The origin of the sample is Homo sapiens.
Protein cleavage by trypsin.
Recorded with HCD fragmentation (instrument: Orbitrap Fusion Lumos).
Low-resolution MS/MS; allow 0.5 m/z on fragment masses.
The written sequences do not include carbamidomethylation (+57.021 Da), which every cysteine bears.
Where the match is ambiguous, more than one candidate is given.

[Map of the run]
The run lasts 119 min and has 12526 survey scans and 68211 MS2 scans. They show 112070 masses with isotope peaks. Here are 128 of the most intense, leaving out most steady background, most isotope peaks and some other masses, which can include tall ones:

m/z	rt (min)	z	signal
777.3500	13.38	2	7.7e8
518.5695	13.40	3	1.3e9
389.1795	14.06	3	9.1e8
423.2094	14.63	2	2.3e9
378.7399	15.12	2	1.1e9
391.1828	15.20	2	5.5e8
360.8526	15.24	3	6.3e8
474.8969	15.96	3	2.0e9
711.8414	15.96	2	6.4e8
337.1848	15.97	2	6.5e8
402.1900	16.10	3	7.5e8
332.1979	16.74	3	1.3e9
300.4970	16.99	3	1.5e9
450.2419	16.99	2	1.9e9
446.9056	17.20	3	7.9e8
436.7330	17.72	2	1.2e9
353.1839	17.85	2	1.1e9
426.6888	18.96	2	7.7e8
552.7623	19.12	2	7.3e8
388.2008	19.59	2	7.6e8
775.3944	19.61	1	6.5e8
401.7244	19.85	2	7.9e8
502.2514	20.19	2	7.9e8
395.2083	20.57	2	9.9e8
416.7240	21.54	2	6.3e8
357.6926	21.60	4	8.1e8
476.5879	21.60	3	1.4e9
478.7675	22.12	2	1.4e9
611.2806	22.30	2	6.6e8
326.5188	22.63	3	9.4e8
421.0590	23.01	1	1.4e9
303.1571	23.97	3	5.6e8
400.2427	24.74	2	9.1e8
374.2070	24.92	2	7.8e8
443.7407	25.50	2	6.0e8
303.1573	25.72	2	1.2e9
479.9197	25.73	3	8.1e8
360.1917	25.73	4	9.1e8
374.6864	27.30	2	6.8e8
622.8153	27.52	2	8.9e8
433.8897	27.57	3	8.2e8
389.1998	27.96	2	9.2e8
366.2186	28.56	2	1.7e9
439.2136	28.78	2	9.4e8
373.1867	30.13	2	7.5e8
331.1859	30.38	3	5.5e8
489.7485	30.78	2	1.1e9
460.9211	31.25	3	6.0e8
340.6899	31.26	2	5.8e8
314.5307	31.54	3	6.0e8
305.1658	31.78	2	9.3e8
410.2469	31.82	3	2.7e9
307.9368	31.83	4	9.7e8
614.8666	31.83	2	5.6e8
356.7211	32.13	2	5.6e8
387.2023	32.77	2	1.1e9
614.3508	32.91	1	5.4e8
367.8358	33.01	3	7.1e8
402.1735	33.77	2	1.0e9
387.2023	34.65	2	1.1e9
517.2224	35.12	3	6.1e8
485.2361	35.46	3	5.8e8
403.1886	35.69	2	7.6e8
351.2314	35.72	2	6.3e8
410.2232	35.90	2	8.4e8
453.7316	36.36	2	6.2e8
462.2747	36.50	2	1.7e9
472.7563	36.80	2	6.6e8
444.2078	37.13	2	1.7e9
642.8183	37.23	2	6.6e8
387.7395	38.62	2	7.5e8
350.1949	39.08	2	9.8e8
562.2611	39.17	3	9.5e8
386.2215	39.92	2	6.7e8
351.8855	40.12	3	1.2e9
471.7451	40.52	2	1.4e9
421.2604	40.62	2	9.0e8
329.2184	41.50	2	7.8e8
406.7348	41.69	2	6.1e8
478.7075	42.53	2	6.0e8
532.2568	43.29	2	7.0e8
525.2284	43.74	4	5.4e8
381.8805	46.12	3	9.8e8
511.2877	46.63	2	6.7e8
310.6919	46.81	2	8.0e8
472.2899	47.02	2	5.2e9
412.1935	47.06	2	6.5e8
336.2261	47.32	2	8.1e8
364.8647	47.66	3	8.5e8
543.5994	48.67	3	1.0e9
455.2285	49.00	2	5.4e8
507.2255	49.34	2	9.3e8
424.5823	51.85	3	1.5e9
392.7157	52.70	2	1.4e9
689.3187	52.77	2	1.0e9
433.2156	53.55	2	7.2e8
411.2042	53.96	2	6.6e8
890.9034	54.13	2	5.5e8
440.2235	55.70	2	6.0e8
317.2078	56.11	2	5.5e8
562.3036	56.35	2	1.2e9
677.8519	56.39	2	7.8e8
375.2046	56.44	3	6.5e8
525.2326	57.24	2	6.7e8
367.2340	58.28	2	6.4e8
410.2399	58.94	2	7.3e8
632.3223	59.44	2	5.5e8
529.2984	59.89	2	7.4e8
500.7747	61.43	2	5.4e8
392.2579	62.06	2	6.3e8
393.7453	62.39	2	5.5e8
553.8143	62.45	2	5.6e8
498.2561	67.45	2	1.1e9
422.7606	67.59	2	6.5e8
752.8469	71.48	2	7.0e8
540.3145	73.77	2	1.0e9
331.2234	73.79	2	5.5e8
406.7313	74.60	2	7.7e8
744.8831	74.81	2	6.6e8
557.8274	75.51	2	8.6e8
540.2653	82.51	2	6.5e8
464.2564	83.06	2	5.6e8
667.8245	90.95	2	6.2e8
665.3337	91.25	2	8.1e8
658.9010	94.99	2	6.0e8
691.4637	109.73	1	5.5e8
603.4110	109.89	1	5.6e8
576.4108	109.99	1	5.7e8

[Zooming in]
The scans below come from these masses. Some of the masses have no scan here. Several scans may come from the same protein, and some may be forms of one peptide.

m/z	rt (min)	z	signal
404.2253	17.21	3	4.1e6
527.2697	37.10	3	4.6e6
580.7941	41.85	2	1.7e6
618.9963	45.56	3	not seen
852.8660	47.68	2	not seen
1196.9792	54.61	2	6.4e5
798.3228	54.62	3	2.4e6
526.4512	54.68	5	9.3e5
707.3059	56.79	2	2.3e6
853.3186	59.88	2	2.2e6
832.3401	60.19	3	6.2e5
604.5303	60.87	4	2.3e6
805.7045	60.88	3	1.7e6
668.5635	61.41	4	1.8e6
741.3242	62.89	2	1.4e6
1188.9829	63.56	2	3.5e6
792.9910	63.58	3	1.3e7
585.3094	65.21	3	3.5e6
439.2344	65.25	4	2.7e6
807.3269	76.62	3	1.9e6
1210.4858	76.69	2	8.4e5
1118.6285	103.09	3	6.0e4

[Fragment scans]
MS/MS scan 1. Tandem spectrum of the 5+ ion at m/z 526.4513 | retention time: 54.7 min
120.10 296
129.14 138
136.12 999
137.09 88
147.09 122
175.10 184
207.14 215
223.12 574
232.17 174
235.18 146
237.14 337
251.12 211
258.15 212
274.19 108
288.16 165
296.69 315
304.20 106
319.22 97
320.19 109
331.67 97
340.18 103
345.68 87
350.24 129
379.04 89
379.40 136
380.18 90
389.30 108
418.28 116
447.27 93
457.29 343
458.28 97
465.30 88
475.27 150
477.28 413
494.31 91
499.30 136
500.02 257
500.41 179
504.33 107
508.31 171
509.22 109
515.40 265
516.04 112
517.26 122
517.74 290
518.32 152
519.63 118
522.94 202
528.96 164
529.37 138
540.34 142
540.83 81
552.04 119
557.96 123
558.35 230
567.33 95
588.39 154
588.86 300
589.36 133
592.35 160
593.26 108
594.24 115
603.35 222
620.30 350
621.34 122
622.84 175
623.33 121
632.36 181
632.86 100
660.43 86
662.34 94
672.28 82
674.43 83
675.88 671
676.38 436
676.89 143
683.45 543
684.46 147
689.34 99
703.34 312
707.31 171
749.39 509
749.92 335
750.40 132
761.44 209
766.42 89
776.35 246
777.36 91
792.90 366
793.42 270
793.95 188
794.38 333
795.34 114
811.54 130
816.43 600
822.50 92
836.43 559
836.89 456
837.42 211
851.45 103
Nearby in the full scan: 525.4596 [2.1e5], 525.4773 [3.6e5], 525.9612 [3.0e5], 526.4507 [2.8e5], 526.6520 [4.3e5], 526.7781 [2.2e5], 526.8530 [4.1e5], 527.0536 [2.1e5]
Leading candidate: GRENYSSYSSFSSPHMKPAPVGSR [very high]
Protein: DBIRD complex subunit ZNF326 (ZNF326, Q5BKZ1)
Peak identities:
y1 175.10
y3 319.22
y4 418.28
y5 515.40
y7 683.45
y8 811.54
y11^2+ 588.86
y12^2+ 632.36
y13^2+ 675.88
y14^2+ 749.39
y15^2+ 792.90
y16^2+ 836.43
b4 457.29
b5 620.30
b6 707.31
b7 794.38
b5-17 603.35
b6-18 689.34
b7-18 776.35
a7 or b14-18^2+ 766.42
imm. F 120.10
imm. Y 136.12
b4 M+1 458.28
b5 M+1 621.34
y7 M+1 684.46
b7 M+1 795.34

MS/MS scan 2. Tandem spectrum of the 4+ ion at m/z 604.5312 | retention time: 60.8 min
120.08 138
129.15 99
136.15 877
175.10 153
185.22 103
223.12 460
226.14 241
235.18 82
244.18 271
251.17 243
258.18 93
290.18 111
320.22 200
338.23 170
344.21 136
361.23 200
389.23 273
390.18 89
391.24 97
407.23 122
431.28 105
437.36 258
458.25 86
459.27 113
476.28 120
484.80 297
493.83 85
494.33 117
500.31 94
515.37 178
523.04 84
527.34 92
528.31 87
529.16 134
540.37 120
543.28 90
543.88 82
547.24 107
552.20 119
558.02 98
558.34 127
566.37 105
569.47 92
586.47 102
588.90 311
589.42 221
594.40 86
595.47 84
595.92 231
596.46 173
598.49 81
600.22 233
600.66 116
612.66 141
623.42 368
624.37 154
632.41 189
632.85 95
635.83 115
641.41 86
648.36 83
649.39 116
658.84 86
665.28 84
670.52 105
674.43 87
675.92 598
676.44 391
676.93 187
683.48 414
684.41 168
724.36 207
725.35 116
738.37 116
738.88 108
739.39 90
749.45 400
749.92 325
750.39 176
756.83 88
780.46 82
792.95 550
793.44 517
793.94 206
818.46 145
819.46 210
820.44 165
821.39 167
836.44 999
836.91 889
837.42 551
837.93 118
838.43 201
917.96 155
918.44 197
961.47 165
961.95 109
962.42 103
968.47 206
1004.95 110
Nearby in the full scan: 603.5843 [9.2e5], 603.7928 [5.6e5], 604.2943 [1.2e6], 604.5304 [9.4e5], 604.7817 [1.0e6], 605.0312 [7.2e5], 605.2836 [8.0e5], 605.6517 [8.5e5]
Compared with scan 1, the neutral mass is about 213.12 Da lighter. Shared peaks include that scan's y5, y7, y11^2+, y12^2+, y13^2+, y14^2+, y15^2+ and y16^2+. Moved by the same mass: scan 1's b5 to 407.23 (b3 here).
Leading candidate: ENYSSYSSFSSPHMKPAPVGSR [very high]
Protein: DBIRD complex subunit ZNF326 (ZNF326, Q5BKZ1)
Peak identities:
y1 175.10
y5 515.37
y6 586.47
y7 683.48
y11^2+ 588.90
y12^2+ 632.41
y13^2+ 675.92
y14^2+ 749.45
y15^2+ 792.95
y16^2+ 836.44
y17^2+ 917.96
y18^2+ 961.47
y19^2+ 1004.95
b3 407.23
b2 or y2-18 244.18
precursor-18^4+ 600.22
imm. F 120.08
imm. Y 136.15
y7 M+1 684.41

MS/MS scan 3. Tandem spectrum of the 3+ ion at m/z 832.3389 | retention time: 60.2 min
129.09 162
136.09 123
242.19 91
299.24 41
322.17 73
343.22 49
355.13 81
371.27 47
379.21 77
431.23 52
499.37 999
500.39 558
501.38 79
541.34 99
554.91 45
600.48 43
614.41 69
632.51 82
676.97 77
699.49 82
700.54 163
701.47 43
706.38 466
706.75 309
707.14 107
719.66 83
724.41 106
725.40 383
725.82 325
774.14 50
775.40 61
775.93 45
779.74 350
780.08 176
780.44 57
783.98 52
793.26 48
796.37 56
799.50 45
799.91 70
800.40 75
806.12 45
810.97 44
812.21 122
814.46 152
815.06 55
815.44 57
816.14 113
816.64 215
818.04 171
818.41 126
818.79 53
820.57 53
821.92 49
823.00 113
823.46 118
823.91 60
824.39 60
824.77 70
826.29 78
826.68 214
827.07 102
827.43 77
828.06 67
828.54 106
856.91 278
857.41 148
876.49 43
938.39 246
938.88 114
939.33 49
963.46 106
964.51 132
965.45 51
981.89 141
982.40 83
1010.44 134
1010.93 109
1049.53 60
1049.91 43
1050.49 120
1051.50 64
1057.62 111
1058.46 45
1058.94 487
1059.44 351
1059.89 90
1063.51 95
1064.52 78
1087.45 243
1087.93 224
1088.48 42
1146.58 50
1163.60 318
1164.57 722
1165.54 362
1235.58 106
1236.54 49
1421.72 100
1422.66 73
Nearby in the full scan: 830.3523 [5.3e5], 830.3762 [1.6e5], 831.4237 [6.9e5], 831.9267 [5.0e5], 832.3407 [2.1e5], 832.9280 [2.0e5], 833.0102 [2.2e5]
Leading candidate: [Carbamyl]-DYGPGSYGGMDRDYGHGSYGGQR [moderate]
Protein: DBIRD complex subunit ZNF326 (ZNF326, Q5BKZ1), if the peptide is right
Peak identities:
y7 724.41
y8^2+ 431.23
y10^2+ 541.34
y12^2+ 676.97
y14^2+ 799.91
y15^2+ 828.54
y16^2+ 856.91
y17^2+ 938.39
y18^2+ 981.89
y20^2+ 1058.94
y21^2+ 1087.45
y22^3+ 779.74
b2 322.17
b3 379.21
b15^2+ 818.04
y3-17 343.22
y10-18 1063.51
y20^3+ or y7-18 706.38
y21^3+ or y13-18^2+ 725.40
y19^2+ or b10-18 1010.44
precursor-18^3+ 826.68
imm. Y 136.09

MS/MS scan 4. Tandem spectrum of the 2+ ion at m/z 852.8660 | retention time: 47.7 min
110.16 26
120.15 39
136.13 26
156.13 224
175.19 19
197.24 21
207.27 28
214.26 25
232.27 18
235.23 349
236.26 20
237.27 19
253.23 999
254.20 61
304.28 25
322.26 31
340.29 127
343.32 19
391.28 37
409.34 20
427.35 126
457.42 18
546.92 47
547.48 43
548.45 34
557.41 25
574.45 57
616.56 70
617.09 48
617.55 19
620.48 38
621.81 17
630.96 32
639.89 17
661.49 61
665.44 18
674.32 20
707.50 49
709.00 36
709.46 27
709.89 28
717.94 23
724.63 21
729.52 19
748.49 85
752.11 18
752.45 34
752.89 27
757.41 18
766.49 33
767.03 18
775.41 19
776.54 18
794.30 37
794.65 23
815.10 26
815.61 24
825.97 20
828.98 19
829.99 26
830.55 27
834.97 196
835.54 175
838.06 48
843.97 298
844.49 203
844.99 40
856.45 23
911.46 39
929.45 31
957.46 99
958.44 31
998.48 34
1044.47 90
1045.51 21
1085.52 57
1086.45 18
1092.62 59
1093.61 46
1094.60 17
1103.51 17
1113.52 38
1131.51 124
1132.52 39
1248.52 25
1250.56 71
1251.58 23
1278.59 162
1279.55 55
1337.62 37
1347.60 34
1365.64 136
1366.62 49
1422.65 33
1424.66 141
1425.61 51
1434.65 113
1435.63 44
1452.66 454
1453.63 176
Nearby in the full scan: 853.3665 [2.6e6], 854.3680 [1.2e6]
Relative to scan 1, this peptide measures about 923.50 Da lighter. The peaks in common include scan 1's b5, b6 and b7.
Leading candidate: GRENYSSYSSFSSPH [very high]
Protein: DBIRD complex subunit ZNF326 (ZNF326, Q5BKZ1)
Peak identities:
y1 156.13
y2 253.23
y3 340.29
y4 427.35
y5 574.45
y6 661.49
y7 748.49
y8 911.46
y9 998.48
y10 1085.52
y11 1248.52
b2 214.26
b5 620.48
b6 707.50
b7 794.30
b8 957.46
b9 1044.47
b10 1131.51
b11 1278.59
b12 1365.64
b13 1452.66
y2-18 235.23
y3-18 322.26
y4-18 409.34
b2-17 197.24
b10-18 1113.52
b12-18 1347.60
b13-18 1434.65
a8 929.45
a11 1250.56
a12 1337.62
a13 1424.66
precursor-18^2+ 843.97
imm. H 110.16
imm. F 120.15
imm. Y 136.13
b8 M+1 958.44
b9 M+1 1045.51
y10 M+1 1086.45
b10 M+1 1132.52
b11 M+1 1279.55
b12 M+1 1366.62
b13 M+1 1453.63

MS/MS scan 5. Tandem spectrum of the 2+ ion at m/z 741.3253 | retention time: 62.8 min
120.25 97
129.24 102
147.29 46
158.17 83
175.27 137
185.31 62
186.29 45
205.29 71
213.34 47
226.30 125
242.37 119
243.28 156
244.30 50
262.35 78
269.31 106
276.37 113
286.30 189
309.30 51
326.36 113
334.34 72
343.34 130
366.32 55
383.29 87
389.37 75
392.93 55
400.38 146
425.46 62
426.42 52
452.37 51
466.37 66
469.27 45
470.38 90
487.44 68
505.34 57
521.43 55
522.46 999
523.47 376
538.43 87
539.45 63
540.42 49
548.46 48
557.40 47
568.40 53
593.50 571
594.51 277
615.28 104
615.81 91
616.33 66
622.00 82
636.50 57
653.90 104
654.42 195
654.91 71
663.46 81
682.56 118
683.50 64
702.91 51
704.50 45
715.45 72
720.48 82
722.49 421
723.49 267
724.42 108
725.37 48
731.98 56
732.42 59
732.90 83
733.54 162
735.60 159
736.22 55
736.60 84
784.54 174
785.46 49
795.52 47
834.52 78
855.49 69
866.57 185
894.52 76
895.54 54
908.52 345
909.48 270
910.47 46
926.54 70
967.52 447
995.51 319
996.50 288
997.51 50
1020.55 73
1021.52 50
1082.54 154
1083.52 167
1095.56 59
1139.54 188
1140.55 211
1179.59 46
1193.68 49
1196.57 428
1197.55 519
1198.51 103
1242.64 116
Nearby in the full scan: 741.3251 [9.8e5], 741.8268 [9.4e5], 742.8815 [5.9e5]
Leading candidate: [Carbamyl]-NQGGSSWEAPYSR [high]
Protein: DBIRD complex subunit ZNF326 (ZNF326, Q5BKZ1)
Peak identities:
y1 175.27
y2 262.35
y3 425.46
y4 522.46
y5 593.50
y6 722.49
y7 908.52
y8 995.51
y9 1082.54
y10 1139.54
y11 1196.57
b1 158.17
b2 286.30
b3 343.34
b4 400.38
b5 487.44
y4-17 505.34
y6-18 704.50
y11-17 1179.59
b2-17 269.31
b3-17 326.36
b4-17 383.29
b5-18 469.27
b5-17 470.38
b6-17 557.40
y4 M+1 523.47
y5 M+1 594.51

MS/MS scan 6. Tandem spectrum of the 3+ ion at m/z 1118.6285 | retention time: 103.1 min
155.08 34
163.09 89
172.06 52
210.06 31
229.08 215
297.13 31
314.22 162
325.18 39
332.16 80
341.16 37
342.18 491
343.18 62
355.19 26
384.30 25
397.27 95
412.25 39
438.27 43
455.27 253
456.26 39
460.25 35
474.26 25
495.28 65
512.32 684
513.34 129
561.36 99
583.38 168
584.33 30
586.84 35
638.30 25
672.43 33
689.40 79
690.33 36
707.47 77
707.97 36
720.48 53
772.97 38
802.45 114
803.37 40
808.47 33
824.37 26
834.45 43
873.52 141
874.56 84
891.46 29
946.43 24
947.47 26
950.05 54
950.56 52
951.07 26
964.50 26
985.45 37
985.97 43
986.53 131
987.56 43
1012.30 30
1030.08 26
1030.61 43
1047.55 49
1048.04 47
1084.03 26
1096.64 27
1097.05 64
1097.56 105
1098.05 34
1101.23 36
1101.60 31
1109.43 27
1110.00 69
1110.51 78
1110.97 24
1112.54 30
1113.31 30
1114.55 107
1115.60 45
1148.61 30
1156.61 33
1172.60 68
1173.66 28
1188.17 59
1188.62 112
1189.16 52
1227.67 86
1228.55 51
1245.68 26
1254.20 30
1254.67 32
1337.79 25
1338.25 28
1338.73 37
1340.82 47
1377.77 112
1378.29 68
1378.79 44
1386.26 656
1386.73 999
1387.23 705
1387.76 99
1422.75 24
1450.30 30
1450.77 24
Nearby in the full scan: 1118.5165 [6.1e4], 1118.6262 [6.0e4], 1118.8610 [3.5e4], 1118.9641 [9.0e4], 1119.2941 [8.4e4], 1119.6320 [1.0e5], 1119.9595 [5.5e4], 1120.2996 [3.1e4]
Leading candidate: [Carbamyl]-QGLLGAPPAMPLLNGPALSTALLQLALQTQGQK [high]
Protein: Isoform 2 of Ribonucleoprotein PTB-binding 1 (RAVER1, Q8IY67-2) (or a close relative)
Peak identities:
y3 332.16
y4 460.25
y5 561.36
y6 689.40
y7 802.45
y8 873.52
y9 986.53
y10 1114.55
y11 1227.67
y12 1340.82
y23^2+ 1188.62
y26^2+ 1337.79
y27^2+ 1386.73
y29^2+ 1450.30
b1 172.06
b2 229.08
b3 342.18
b4 455.27
b5 512.32
b6 583.38
y10-18 1096.64
y10-17 1097.56
b3-17 325.18
b4-17 438.27
b5-17 495.28
b12-17 1172.60
a3 or y3-18 314.22
y27-17^2+ or y27-18^2+ 1377.77
b4 M+1 456.26
b5 M+1 513.34
b6 M+1 584.33
y6 M+1 690.33
y7 M+1 803.37
y8 M+1 874.56
y9 M+1 987.56
y10 M+1 1115.60
b12-17 M+1 1173.66
y11 M+1 1228.55

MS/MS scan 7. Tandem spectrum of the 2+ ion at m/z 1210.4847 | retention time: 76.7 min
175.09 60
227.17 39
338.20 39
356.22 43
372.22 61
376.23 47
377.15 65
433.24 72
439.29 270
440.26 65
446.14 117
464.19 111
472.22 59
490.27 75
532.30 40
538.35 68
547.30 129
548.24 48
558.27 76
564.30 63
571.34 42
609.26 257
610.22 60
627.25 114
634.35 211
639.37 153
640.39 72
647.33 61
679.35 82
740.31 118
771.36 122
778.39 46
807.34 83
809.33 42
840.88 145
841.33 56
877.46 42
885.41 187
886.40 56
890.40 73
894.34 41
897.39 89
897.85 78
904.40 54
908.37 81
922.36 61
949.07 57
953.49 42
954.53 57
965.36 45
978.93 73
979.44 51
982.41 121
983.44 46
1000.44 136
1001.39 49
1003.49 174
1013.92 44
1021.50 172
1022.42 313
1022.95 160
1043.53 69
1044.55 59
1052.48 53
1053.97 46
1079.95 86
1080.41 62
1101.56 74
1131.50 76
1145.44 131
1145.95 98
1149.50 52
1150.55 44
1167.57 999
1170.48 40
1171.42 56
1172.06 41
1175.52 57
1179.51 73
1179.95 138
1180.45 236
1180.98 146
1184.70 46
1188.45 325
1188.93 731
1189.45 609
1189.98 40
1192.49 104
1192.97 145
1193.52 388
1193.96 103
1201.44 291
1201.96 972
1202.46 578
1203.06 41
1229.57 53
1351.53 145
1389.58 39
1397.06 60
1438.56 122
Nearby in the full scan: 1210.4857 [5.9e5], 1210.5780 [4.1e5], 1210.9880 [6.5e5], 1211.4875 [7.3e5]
Leading candidate: [Carbamyl]-SMDSYLNQSYGMDNHSGGGGGSR [moderate]
Protein: DBIRD complex subunit ZNF326 (ZNF326, Q5BKZ1), if the peptide is right
Peak identities:
y1 175.09
y4 376.23
y5 433.24
y6 490.27
y7 547.30
y8 634.35
y9 771.36
y10 885.41
y11 1000.44
y12 1131.50
y13 1188.45
y14 1351.53
y15 1438.56
y17^2+ 840.88
y18^2+ 897.39
y19^2+ 978.93
y20^2+ 1022.42
y22^2+ 1145.44
b3 377.15
b4 464.19
b5 627.25
b6 740.31
b8 982.41
y6-18 472.22
y13-18 1170.48
y13-17 1171.42
b4-18 446.14
b5-18 609.26
b8-17 965.36
b9-17 1052.48
y21^2+ or b21^2+ 1079.95
precursor-18^2+ 1201.96
precursor-17^2+ 1202.46
y7 M+1 548.24
y10 M+1 886.40
y11 M+1 1001.39

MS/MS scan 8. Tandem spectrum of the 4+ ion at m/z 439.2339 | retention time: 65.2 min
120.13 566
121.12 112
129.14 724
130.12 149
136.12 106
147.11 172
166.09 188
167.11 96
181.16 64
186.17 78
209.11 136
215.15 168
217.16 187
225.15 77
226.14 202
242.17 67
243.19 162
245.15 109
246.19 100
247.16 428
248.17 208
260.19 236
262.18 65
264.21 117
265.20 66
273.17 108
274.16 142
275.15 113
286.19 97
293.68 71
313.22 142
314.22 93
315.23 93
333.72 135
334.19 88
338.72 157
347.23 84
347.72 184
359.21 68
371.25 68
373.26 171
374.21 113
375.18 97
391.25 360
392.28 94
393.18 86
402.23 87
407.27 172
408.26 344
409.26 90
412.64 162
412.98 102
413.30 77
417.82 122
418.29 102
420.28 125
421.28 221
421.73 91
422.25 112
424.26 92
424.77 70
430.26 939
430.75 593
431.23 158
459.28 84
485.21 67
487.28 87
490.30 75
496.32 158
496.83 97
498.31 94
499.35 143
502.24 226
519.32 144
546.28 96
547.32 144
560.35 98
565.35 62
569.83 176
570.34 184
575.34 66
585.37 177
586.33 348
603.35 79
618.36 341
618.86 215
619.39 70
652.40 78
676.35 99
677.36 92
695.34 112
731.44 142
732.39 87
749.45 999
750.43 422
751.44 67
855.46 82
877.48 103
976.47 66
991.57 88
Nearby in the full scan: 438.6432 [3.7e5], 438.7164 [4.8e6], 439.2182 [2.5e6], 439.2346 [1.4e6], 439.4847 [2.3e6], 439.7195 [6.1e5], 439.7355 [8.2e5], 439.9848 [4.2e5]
Leading candidate: KMMQPFNKPSGTFIK [very high]
Protein: DBIRD complex subunit ZNF326 (ZNF326, Q5BKZ1)
Peak identities:
y1 147.11
y3 407.27
y5 565.35
y6 652.40
y7 749.45
y9 991.57
y9^2+ 496.32
y10^2+ 569.83
y11^2+ 618.36
b3 391.25
b4 519.32
y1-18 129.14
y4-18 490.30
y5-18 547.32
b4-17 502.24
b10-18^2+ 586.33
y2-17 or b2-17 243.19
y2 or b2 260.19
b7-18^2+ or y8-18^2+ 430.26
y8 or b7 877.48
imm. F 120.13
b3 M+1 392.28
y7 M+1 750.43

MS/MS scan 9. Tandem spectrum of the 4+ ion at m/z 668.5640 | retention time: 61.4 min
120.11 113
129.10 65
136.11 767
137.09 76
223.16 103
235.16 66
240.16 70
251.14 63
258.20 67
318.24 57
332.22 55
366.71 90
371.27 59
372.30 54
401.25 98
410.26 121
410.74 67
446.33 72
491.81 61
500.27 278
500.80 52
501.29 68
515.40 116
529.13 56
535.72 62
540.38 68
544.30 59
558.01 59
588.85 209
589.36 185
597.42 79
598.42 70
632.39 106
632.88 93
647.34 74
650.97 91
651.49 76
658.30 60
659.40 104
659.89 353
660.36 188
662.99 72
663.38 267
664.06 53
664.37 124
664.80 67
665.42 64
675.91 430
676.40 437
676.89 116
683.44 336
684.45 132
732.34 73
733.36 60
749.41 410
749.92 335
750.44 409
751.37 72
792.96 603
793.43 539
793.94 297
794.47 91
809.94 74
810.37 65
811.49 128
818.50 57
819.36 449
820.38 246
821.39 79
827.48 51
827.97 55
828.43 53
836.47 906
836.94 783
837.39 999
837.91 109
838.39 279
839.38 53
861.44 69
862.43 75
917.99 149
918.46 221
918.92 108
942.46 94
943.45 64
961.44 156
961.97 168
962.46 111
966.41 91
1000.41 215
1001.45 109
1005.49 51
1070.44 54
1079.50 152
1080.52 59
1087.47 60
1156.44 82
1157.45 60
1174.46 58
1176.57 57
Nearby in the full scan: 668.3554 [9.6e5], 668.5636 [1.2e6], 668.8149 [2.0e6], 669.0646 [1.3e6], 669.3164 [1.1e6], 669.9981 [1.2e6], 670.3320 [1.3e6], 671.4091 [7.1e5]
Compared with scan 1, this peptide measures about 43.01 Da heavier. Recurring here: that scan's y7, y8, y11^2+, y12^2+, y13^2+, y14^2+, y15^2+ and y16^2+. Shifted by that mass: scan 1's b4 to 500.27, b5 to 663.38, b7 to 837.39.
Leading candidate: [Carbamyl]-GRENYSSYSSFSSPHMKPAPVGSR [moderate]
Protein: DBIRD complex subunit ZNF326 (ZNF326, Q5BKZ1), if the peptide is right
Peak identities:
y5 515.40
y5^2+ 258.20
y7 683.44
y8 811.49
y9 942.46
y10^2+ 540.38
y11^2+ 588.85
y12^2+ 632.39
y13^2+ 675.91
y14^2+ 749.41
y15^2+ 792.96
y16^2+ 836.47
y17^2+ 917.99
y18^2+ 961.44
b2^2+ 129.10
b4 500.27
b5 663.38
b5^2+ 332.22
b7 837.39
b8 1000.41
b8^2+ 500.80
b9 1087.47
b9^2+ 544.30
b10 1174.46
y4-17 401.25
b2-17 240.16
b6-18 732.34
b7-18 819.36
b10-18 1156.44
imm. F 120.11
imm. Y 136.11
y7 M+1 684.45
y9 M+1 943.45
b8 M+1 1001.45

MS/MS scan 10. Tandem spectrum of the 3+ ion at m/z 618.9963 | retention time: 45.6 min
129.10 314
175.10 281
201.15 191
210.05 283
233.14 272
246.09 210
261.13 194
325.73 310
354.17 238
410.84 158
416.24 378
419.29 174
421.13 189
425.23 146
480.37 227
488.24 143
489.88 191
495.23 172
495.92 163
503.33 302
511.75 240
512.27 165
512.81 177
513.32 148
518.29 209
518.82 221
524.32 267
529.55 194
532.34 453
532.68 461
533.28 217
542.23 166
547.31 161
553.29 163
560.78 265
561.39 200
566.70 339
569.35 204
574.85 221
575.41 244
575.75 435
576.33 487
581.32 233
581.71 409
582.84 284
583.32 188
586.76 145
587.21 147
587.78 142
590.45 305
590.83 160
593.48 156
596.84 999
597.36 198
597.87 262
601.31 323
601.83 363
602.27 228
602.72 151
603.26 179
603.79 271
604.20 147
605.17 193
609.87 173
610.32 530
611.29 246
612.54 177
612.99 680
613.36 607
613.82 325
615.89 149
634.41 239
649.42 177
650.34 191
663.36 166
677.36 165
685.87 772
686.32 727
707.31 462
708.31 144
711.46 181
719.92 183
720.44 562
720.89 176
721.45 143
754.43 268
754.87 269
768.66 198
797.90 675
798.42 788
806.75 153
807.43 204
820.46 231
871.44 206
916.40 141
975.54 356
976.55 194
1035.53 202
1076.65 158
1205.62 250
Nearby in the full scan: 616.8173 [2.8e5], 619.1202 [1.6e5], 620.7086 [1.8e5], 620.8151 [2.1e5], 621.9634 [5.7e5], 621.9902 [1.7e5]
Leading candidate: LFSHPREPALGPHGPSR [very high]
Protein: Isoform 2 of Ribonucleoprotein PTB-binding 1 (RAVER1, Q8IY67-2)
Peak identities:
y1 175.10
y4 416.24
y5 553.29
y6 650.34
y6^2+ 325.73
y7 707.31
y8 820.46
y8^2+ 410.84
y13^2+ 685.87
y14^2+ 754.43
y14^3+ 503.33
y15^3+ 532.68
y16^2+ 871.44
y16^3+ 581.71
b2 261.13
b9 1035.53
b9^2+ 518.29
b10^2+ 574.85
b11 1205.62
b13^2+ 720.44
a2 233.14
y15^2+ or b15^2+ 797.90
precursor-18^3+ 612.99
y7 M+1 708.31

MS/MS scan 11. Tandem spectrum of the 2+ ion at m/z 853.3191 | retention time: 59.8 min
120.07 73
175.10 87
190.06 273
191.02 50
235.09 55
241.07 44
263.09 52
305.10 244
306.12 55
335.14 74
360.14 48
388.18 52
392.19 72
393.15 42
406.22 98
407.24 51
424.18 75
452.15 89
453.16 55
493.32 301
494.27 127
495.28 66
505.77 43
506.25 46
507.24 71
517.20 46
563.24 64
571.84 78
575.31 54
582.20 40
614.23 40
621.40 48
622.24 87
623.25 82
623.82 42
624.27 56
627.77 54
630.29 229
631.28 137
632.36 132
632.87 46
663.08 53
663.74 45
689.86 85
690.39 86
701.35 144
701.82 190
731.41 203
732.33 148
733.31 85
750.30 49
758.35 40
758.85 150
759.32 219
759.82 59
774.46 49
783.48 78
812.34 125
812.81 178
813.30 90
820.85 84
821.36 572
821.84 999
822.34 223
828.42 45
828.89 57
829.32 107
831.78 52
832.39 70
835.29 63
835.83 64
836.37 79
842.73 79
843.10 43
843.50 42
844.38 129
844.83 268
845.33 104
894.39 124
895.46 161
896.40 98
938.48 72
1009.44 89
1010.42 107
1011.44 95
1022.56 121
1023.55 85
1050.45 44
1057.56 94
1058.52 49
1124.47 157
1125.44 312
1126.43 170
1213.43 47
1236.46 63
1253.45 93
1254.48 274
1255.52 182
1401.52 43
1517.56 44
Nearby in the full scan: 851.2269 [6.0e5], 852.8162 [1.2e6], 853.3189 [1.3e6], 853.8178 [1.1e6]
Leading candidate: [Carbamyl]-M[Oxidation]DFEDDYTHSACR [high]
Protein: DBIRD complex subunit ZNF326 (ZNF326, Q5BKZ1)
Peak identities:
y1 175.10
y2 335.14
y3 406.22
y4 493.32
y5 630.29
y6 731.41
y7 894.39
y8 1009.44
y9 1124.47
y10 1253.45
y12^2+ 758.35
b4 582.20
b6 812.34
b9 1213.43
y3-18 388.18
y10-17 1236.46
precursor-18^2+ 844.38
imm. F 120.07
y4 M+1 494.27

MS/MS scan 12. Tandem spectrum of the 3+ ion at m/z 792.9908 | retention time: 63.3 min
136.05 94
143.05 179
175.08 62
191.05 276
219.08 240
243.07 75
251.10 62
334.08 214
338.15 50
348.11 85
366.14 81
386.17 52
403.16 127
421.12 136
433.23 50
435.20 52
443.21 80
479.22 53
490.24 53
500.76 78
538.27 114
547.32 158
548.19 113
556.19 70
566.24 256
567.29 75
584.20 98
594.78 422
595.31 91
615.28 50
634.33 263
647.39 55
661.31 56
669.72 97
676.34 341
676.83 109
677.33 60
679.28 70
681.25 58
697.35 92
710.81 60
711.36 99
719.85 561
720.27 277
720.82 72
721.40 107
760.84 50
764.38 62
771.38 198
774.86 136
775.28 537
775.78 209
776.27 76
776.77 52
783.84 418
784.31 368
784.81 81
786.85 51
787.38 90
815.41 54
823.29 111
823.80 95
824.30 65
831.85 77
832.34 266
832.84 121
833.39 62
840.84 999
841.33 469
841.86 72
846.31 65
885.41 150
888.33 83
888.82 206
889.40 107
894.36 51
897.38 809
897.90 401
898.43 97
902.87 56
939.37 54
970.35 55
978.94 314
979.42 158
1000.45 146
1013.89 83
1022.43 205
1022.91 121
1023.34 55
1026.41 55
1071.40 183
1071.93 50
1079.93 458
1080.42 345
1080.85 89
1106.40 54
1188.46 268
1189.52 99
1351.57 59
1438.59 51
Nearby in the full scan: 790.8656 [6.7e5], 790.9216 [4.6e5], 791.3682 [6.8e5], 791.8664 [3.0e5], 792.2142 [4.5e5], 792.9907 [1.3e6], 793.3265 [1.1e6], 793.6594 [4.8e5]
Leading candidate: SMDSYLNQSYGMDNHSGGGGGSR [very high]
Protein: DBIRD complex subunit ZNF326 (ZNF326, Q5BKZ1)
Peak identities:
y1 175.08
y5 433.23
y6 490.24
y7 547.32
y8 634.33
y9 771.38
y9^2+ 386.17
y10 885.41
y10^2+ 443.21
y11 1000.45
y11^2+ 500.76
y13 1188.46
y13^2+ 594.78
y14 1351.57
y14^2+ 676.34
y15 1438.59
y15^2+ 719.85
y16^2+ 783.84
y17^2+ 840.84
y18^2+ 897.38
y19^2+ 978.94
y20^2+ 1022.43
y21^2+ 1079.93
b2 219.08
b3 334.08
b4 421.12
b5 584.20
b6 697.35
b8 939.37
b9 1026.41
y15-18^2+ 710.81
y16-18^2+ 774.86
y17-18^2+ 831.85
y18-18^2+ 888.33
b4-18 403.16
b6-18 679.28
a2 191.05
a5 556.19
y12^2+ or b5-18 566.24
precursor-18^3+ 787.38
imm. Y 136.05

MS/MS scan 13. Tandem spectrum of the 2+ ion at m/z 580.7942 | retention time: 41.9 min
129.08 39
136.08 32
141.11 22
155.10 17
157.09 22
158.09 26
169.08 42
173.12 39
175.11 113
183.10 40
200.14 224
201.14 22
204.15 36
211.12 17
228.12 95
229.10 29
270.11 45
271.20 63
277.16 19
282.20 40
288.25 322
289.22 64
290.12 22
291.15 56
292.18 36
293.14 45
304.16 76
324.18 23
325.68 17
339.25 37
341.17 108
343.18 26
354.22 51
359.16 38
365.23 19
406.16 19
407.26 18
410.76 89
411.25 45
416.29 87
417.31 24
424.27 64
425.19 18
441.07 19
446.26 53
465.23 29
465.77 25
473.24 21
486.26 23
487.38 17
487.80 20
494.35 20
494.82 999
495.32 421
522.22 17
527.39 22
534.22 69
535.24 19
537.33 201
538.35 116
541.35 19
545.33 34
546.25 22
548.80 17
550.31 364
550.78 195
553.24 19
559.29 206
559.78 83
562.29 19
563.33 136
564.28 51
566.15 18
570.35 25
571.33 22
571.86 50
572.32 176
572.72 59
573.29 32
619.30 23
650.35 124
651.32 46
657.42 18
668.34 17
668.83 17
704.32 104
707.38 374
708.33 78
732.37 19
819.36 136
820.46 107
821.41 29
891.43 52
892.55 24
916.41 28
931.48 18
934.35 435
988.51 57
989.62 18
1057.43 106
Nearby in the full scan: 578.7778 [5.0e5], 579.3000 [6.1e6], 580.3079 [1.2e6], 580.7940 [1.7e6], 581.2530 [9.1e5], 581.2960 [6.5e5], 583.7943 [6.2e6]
Compared with scan 10, the neutral mass is about 694.39 Da lighter. Shared peaks include scan 10's y1, y4, y6, y7, y8 and y8^2+. Moved by the same mass: scan 10's b9 to 341.17 (b3 here).
Leading candidate: [Carbamyl]-EPALGPHGPSR [moderate]
Protein: Isoform 2 of Ribonucleoprotein PTB-binding 1 (RAVER1, Q8IY67-2), if the peptide is right
Peak identities:
y1 175.11
y3 359.16
y4 416.29
y6 650.35
y7 707.38
y7^2+ 354.22
y8 820.46
y8^2+ 410.76
y9 891.43
y9^2+ 446.26
y10 988.51
y10^2+ 494.82
b1 173.12
b2 270.11
b3 341.17
y1-18 157.09
y1-17 158.09
y4 M+1 417.31
y6 M+1 651.32
y7 M+1 708.33
y8 M+1 821.41
y9 M+1 892.55
y10 M+1 989.62

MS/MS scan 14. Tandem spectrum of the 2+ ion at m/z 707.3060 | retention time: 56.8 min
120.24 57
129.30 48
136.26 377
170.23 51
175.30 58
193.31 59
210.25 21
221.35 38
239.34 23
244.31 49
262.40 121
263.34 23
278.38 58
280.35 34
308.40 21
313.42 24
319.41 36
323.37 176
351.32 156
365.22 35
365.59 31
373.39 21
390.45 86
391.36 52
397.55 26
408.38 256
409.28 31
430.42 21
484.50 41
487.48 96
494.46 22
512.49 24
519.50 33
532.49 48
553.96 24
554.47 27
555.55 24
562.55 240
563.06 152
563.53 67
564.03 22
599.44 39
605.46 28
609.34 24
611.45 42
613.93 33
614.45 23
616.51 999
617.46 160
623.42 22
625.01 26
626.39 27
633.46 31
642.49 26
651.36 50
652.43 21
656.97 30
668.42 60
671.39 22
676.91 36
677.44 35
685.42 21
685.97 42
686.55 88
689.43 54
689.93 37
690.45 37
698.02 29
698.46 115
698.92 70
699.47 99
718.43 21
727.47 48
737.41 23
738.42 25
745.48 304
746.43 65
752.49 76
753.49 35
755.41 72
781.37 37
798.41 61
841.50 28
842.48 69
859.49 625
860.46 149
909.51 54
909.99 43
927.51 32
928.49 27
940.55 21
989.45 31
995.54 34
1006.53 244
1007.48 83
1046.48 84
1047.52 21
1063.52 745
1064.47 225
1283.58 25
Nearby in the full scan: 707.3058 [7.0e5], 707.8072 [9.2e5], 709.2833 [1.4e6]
Leading candidate: [Carbamyl]-SGYGFNEPEQSR [high]
Protein: DBIRD complex subunit ZNF326 (ZNF326, Q5BKZ1)
Peak identities:
y1 175.30
y2 262.40
y3 390.45
y4 519.50
y5 616.51
y6 745.48
y7 859.49
y9 1063.52
b3 351.32
b4 408.38
b7 798.41
y2-18 244.31
y5-17 599.44
y6-18 727.47
y7-18 841.50
y9-17 1046.48
b2-18 170.23
b6-18 651.36
b7-17 781.37
a3 323.37
y8 or b9-18 1006.53
precursor-18^2+ 698.46
imm. F 120.24
imm. Y 136.26
b4 M+1 409.28
y5 M+1 617.46
y6 M+1 746.43
y7 M+1 860.46
y9-17 M+1 1047.52
y9 M+1 1064.47

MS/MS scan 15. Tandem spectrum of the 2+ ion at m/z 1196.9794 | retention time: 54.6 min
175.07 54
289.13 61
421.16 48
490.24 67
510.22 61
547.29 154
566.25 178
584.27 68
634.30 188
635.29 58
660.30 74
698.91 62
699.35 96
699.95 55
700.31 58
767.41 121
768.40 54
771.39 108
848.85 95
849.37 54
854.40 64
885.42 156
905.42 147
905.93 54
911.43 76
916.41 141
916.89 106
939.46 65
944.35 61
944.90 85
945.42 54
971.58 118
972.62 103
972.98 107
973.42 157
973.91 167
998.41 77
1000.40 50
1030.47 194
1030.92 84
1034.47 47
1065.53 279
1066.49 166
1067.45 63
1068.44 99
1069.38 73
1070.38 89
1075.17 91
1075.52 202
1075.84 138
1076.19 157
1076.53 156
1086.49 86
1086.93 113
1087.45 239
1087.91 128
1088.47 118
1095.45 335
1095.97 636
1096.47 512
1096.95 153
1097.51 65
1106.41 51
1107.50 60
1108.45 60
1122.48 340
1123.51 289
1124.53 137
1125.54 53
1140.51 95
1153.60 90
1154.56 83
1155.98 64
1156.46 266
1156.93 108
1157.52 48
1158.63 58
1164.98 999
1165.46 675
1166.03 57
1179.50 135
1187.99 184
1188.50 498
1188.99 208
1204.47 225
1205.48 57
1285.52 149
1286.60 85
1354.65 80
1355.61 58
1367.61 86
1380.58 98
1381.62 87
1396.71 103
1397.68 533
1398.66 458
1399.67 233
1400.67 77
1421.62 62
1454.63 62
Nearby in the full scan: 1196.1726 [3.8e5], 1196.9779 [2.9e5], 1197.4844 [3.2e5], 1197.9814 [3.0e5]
Compared with scan 12, this peptide measures about 15.99 Da heavier. The peaks in common include scan 12's b8, y1, y6, y7, y8, y9, y10 and y11. Moved by the same mass, divided by the ion's charge: that scan's y13 to 1204.47, y14 to 1367.61, y15 to 1454.63, y17^2+ to 848.85, y18^2+ to 905.42.
Leading candidate: SMDSYLNQSYGM[Oxidation]DNHSGGGGGSR [very high]
Protein: DBIRD complex subunit ZNF326 (ZNF326, Q5BKZ1)
Peak identities:
y1 175.07
y6 490.24
y7 547.29
y8 634.30
y9 771.39
y10 885.42
y11 1000.40
y13 1204.47
y14 1367.61
y15 1454.63
y17^2+ 848.85
y18^2+ 905.42
y20^2+ 1030.47
y21^2+ 1087.91
y22^2+ 1153.60
b4 421.16
b5 584.27
b8 939.46
b5-18 566.25
a8 911.43
a9 998.41
precursor-18^2+ 1187.99
y8 M+1 635.29
y13 M+1 1205.48

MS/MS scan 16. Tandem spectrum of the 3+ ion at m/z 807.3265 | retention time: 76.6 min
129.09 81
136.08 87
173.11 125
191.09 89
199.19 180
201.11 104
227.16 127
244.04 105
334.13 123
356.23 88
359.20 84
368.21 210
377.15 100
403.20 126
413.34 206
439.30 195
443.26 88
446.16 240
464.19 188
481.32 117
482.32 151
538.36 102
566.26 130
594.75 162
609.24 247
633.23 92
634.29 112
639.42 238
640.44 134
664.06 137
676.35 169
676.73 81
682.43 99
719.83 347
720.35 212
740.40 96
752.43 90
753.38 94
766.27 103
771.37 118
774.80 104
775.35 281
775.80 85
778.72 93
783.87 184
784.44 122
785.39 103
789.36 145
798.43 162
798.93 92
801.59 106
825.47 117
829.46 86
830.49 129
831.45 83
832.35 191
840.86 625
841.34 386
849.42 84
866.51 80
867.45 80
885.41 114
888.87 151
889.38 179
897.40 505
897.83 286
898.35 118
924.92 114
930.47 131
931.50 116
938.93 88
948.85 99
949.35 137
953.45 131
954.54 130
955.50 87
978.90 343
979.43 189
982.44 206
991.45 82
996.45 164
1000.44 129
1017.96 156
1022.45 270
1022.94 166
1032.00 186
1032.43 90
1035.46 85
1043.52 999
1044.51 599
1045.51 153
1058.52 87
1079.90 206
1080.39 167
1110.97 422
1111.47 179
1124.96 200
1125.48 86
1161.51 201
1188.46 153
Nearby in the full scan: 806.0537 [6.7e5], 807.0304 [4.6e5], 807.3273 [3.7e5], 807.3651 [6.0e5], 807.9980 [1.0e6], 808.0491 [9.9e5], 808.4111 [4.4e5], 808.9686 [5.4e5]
Against scan 12, this peptide measures about 43.01 Da heavier. The peaks in common include that scan's y13, y13^2+, y15^2+, y16^2+, y17^2+, y18^2+, y19^2+ and y20^2+. Moved by the same mass: scan 12's b3 to 377.15, b4 to 464.19, b6 to 740.40, b8 to 982.44.
Leading candidate: [Carbamyl]-SMDSYLNQSYGMDNHSGGGGGSR [low]
Protein: DBIRD complex subunit ZNF326 (ZNF326, Q5BKZ1), if the peptide is right
Peak identities:
y8 634.29
y9 771.37
y10 885.41
y11 1000.44
y12^2+ 566.26
y13 1188.46
y13^2+ 594.75
y15^2+ 719.83
y16^2+ 783.87
y17^2+ 840.86
y18^2+ 897.40
y19^2+ 978.90
y20^2+ 1022.45
b3 377.15
b4 464.19
b6 740.40
b8 982.44
b14^2+ 825.47
y9-18 753.38
b4-18 446.16
b5-18 609.24
b2-18 or y2-18 244.04
y4-17 or b3-18 359.20
y21^2+ or b21^2+ 1079.90
precursor-18^3+ 801.59
imm. Y 136.08

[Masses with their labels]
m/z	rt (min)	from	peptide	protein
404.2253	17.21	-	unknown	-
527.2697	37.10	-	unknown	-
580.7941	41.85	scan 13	[Carbamyl]-EPALGPHGPSR (uncertain)	RAVER1, if the peptide is right
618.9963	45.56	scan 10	LFSHPREPALGPHGPSR	RAVER1
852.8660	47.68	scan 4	GRENYSSYSSFSSPH	ZNF326
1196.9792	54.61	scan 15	SMDSYLNQSYGM[Oxidation]DNHSGGGGGSR	ZNF326
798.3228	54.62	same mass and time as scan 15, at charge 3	SMDSYLNQSYGM[Oxidation]DNHSGGGGGSR	ZNF326
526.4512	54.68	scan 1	GRENYSSYSSFSSPHMKPAPVGSR	ZNF326
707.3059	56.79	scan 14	[Carbamyl]-SGYGFNEPEQSR	ZNF326
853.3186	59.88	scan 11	[Carbamyl]-M[Oxidation]DFEDDYTHSACR	ZNF326
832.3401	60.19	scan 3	[Carbamyl]-DYGPGSYGGMDRDYGHGSYGGQR (uncertain)	ZNF326, if the peptide is right
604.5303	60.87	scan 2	ENYSSYSSFSSPHMKPAPVGSR	ZNF326
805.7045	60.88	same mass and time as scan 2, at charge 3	ENYSSYSSFSSPHMKPAPVGSR	ZNF326
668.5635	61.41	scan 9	[Carbamyl]-GRENYSSYSSFSSPHMKPAPVGSR (uncertain)	ZNF326, if the peptide is right
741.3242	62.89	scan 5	[Carbamyl]-NQGGSSWEAPYSR	ZNF326
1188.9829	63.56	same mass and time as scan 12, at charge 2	SMDSYLNQSYGMDNHSGGGGGSR	ZNF326
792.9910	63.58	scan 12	SMDSYLNQSYGMDNHSGGGGGSR	ZNF326
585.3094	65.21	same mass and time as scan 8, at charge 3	KMMQPFNKPSGTFIK	ZNF326
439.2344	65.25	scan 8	KMMQPFNKPSGTFIK	ZNF326
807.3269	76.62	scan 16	[Carbamyl]-SMDSYLNQSYGMDNHSGGGGGSR (uncertain)	ZNF326, if the peptide is right
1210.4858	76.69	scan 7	[Carbamyl]-SMDSYLNQSYGMDNHSGGGGGSR (uncertain)	ZNF326, if the peptide is right
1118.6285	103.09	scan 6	[Carbamyl]-QGLLGAPPAMPLLNGPALSTALLQLALQTQGQK	RAVER1 (or a close relative)

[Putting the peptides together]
- Scans 1, 2, 4, 5, 8, 11, 12, 14 and 15: 8 peptides of DBIRD complex subunit ZNF326 (ZNF326, Q5BKZ1). These scans cover residues 1-13, 48-70, 91-102, 126-138, 150-173 and 240-254 of its 582 residues. Scans 3, 7, 9 and 16 may belong here too.
- Scans 6 and 10: 2 peptides of Isoform 2 of Ribonucleoprotein PTB-binding 1 (RAVER1, Q8IY67-2). These scans cover residues 359-391 and 597-613 of its 739 residues. 1 of the peptides could also come from a close relative. Scan 13 may belong here too.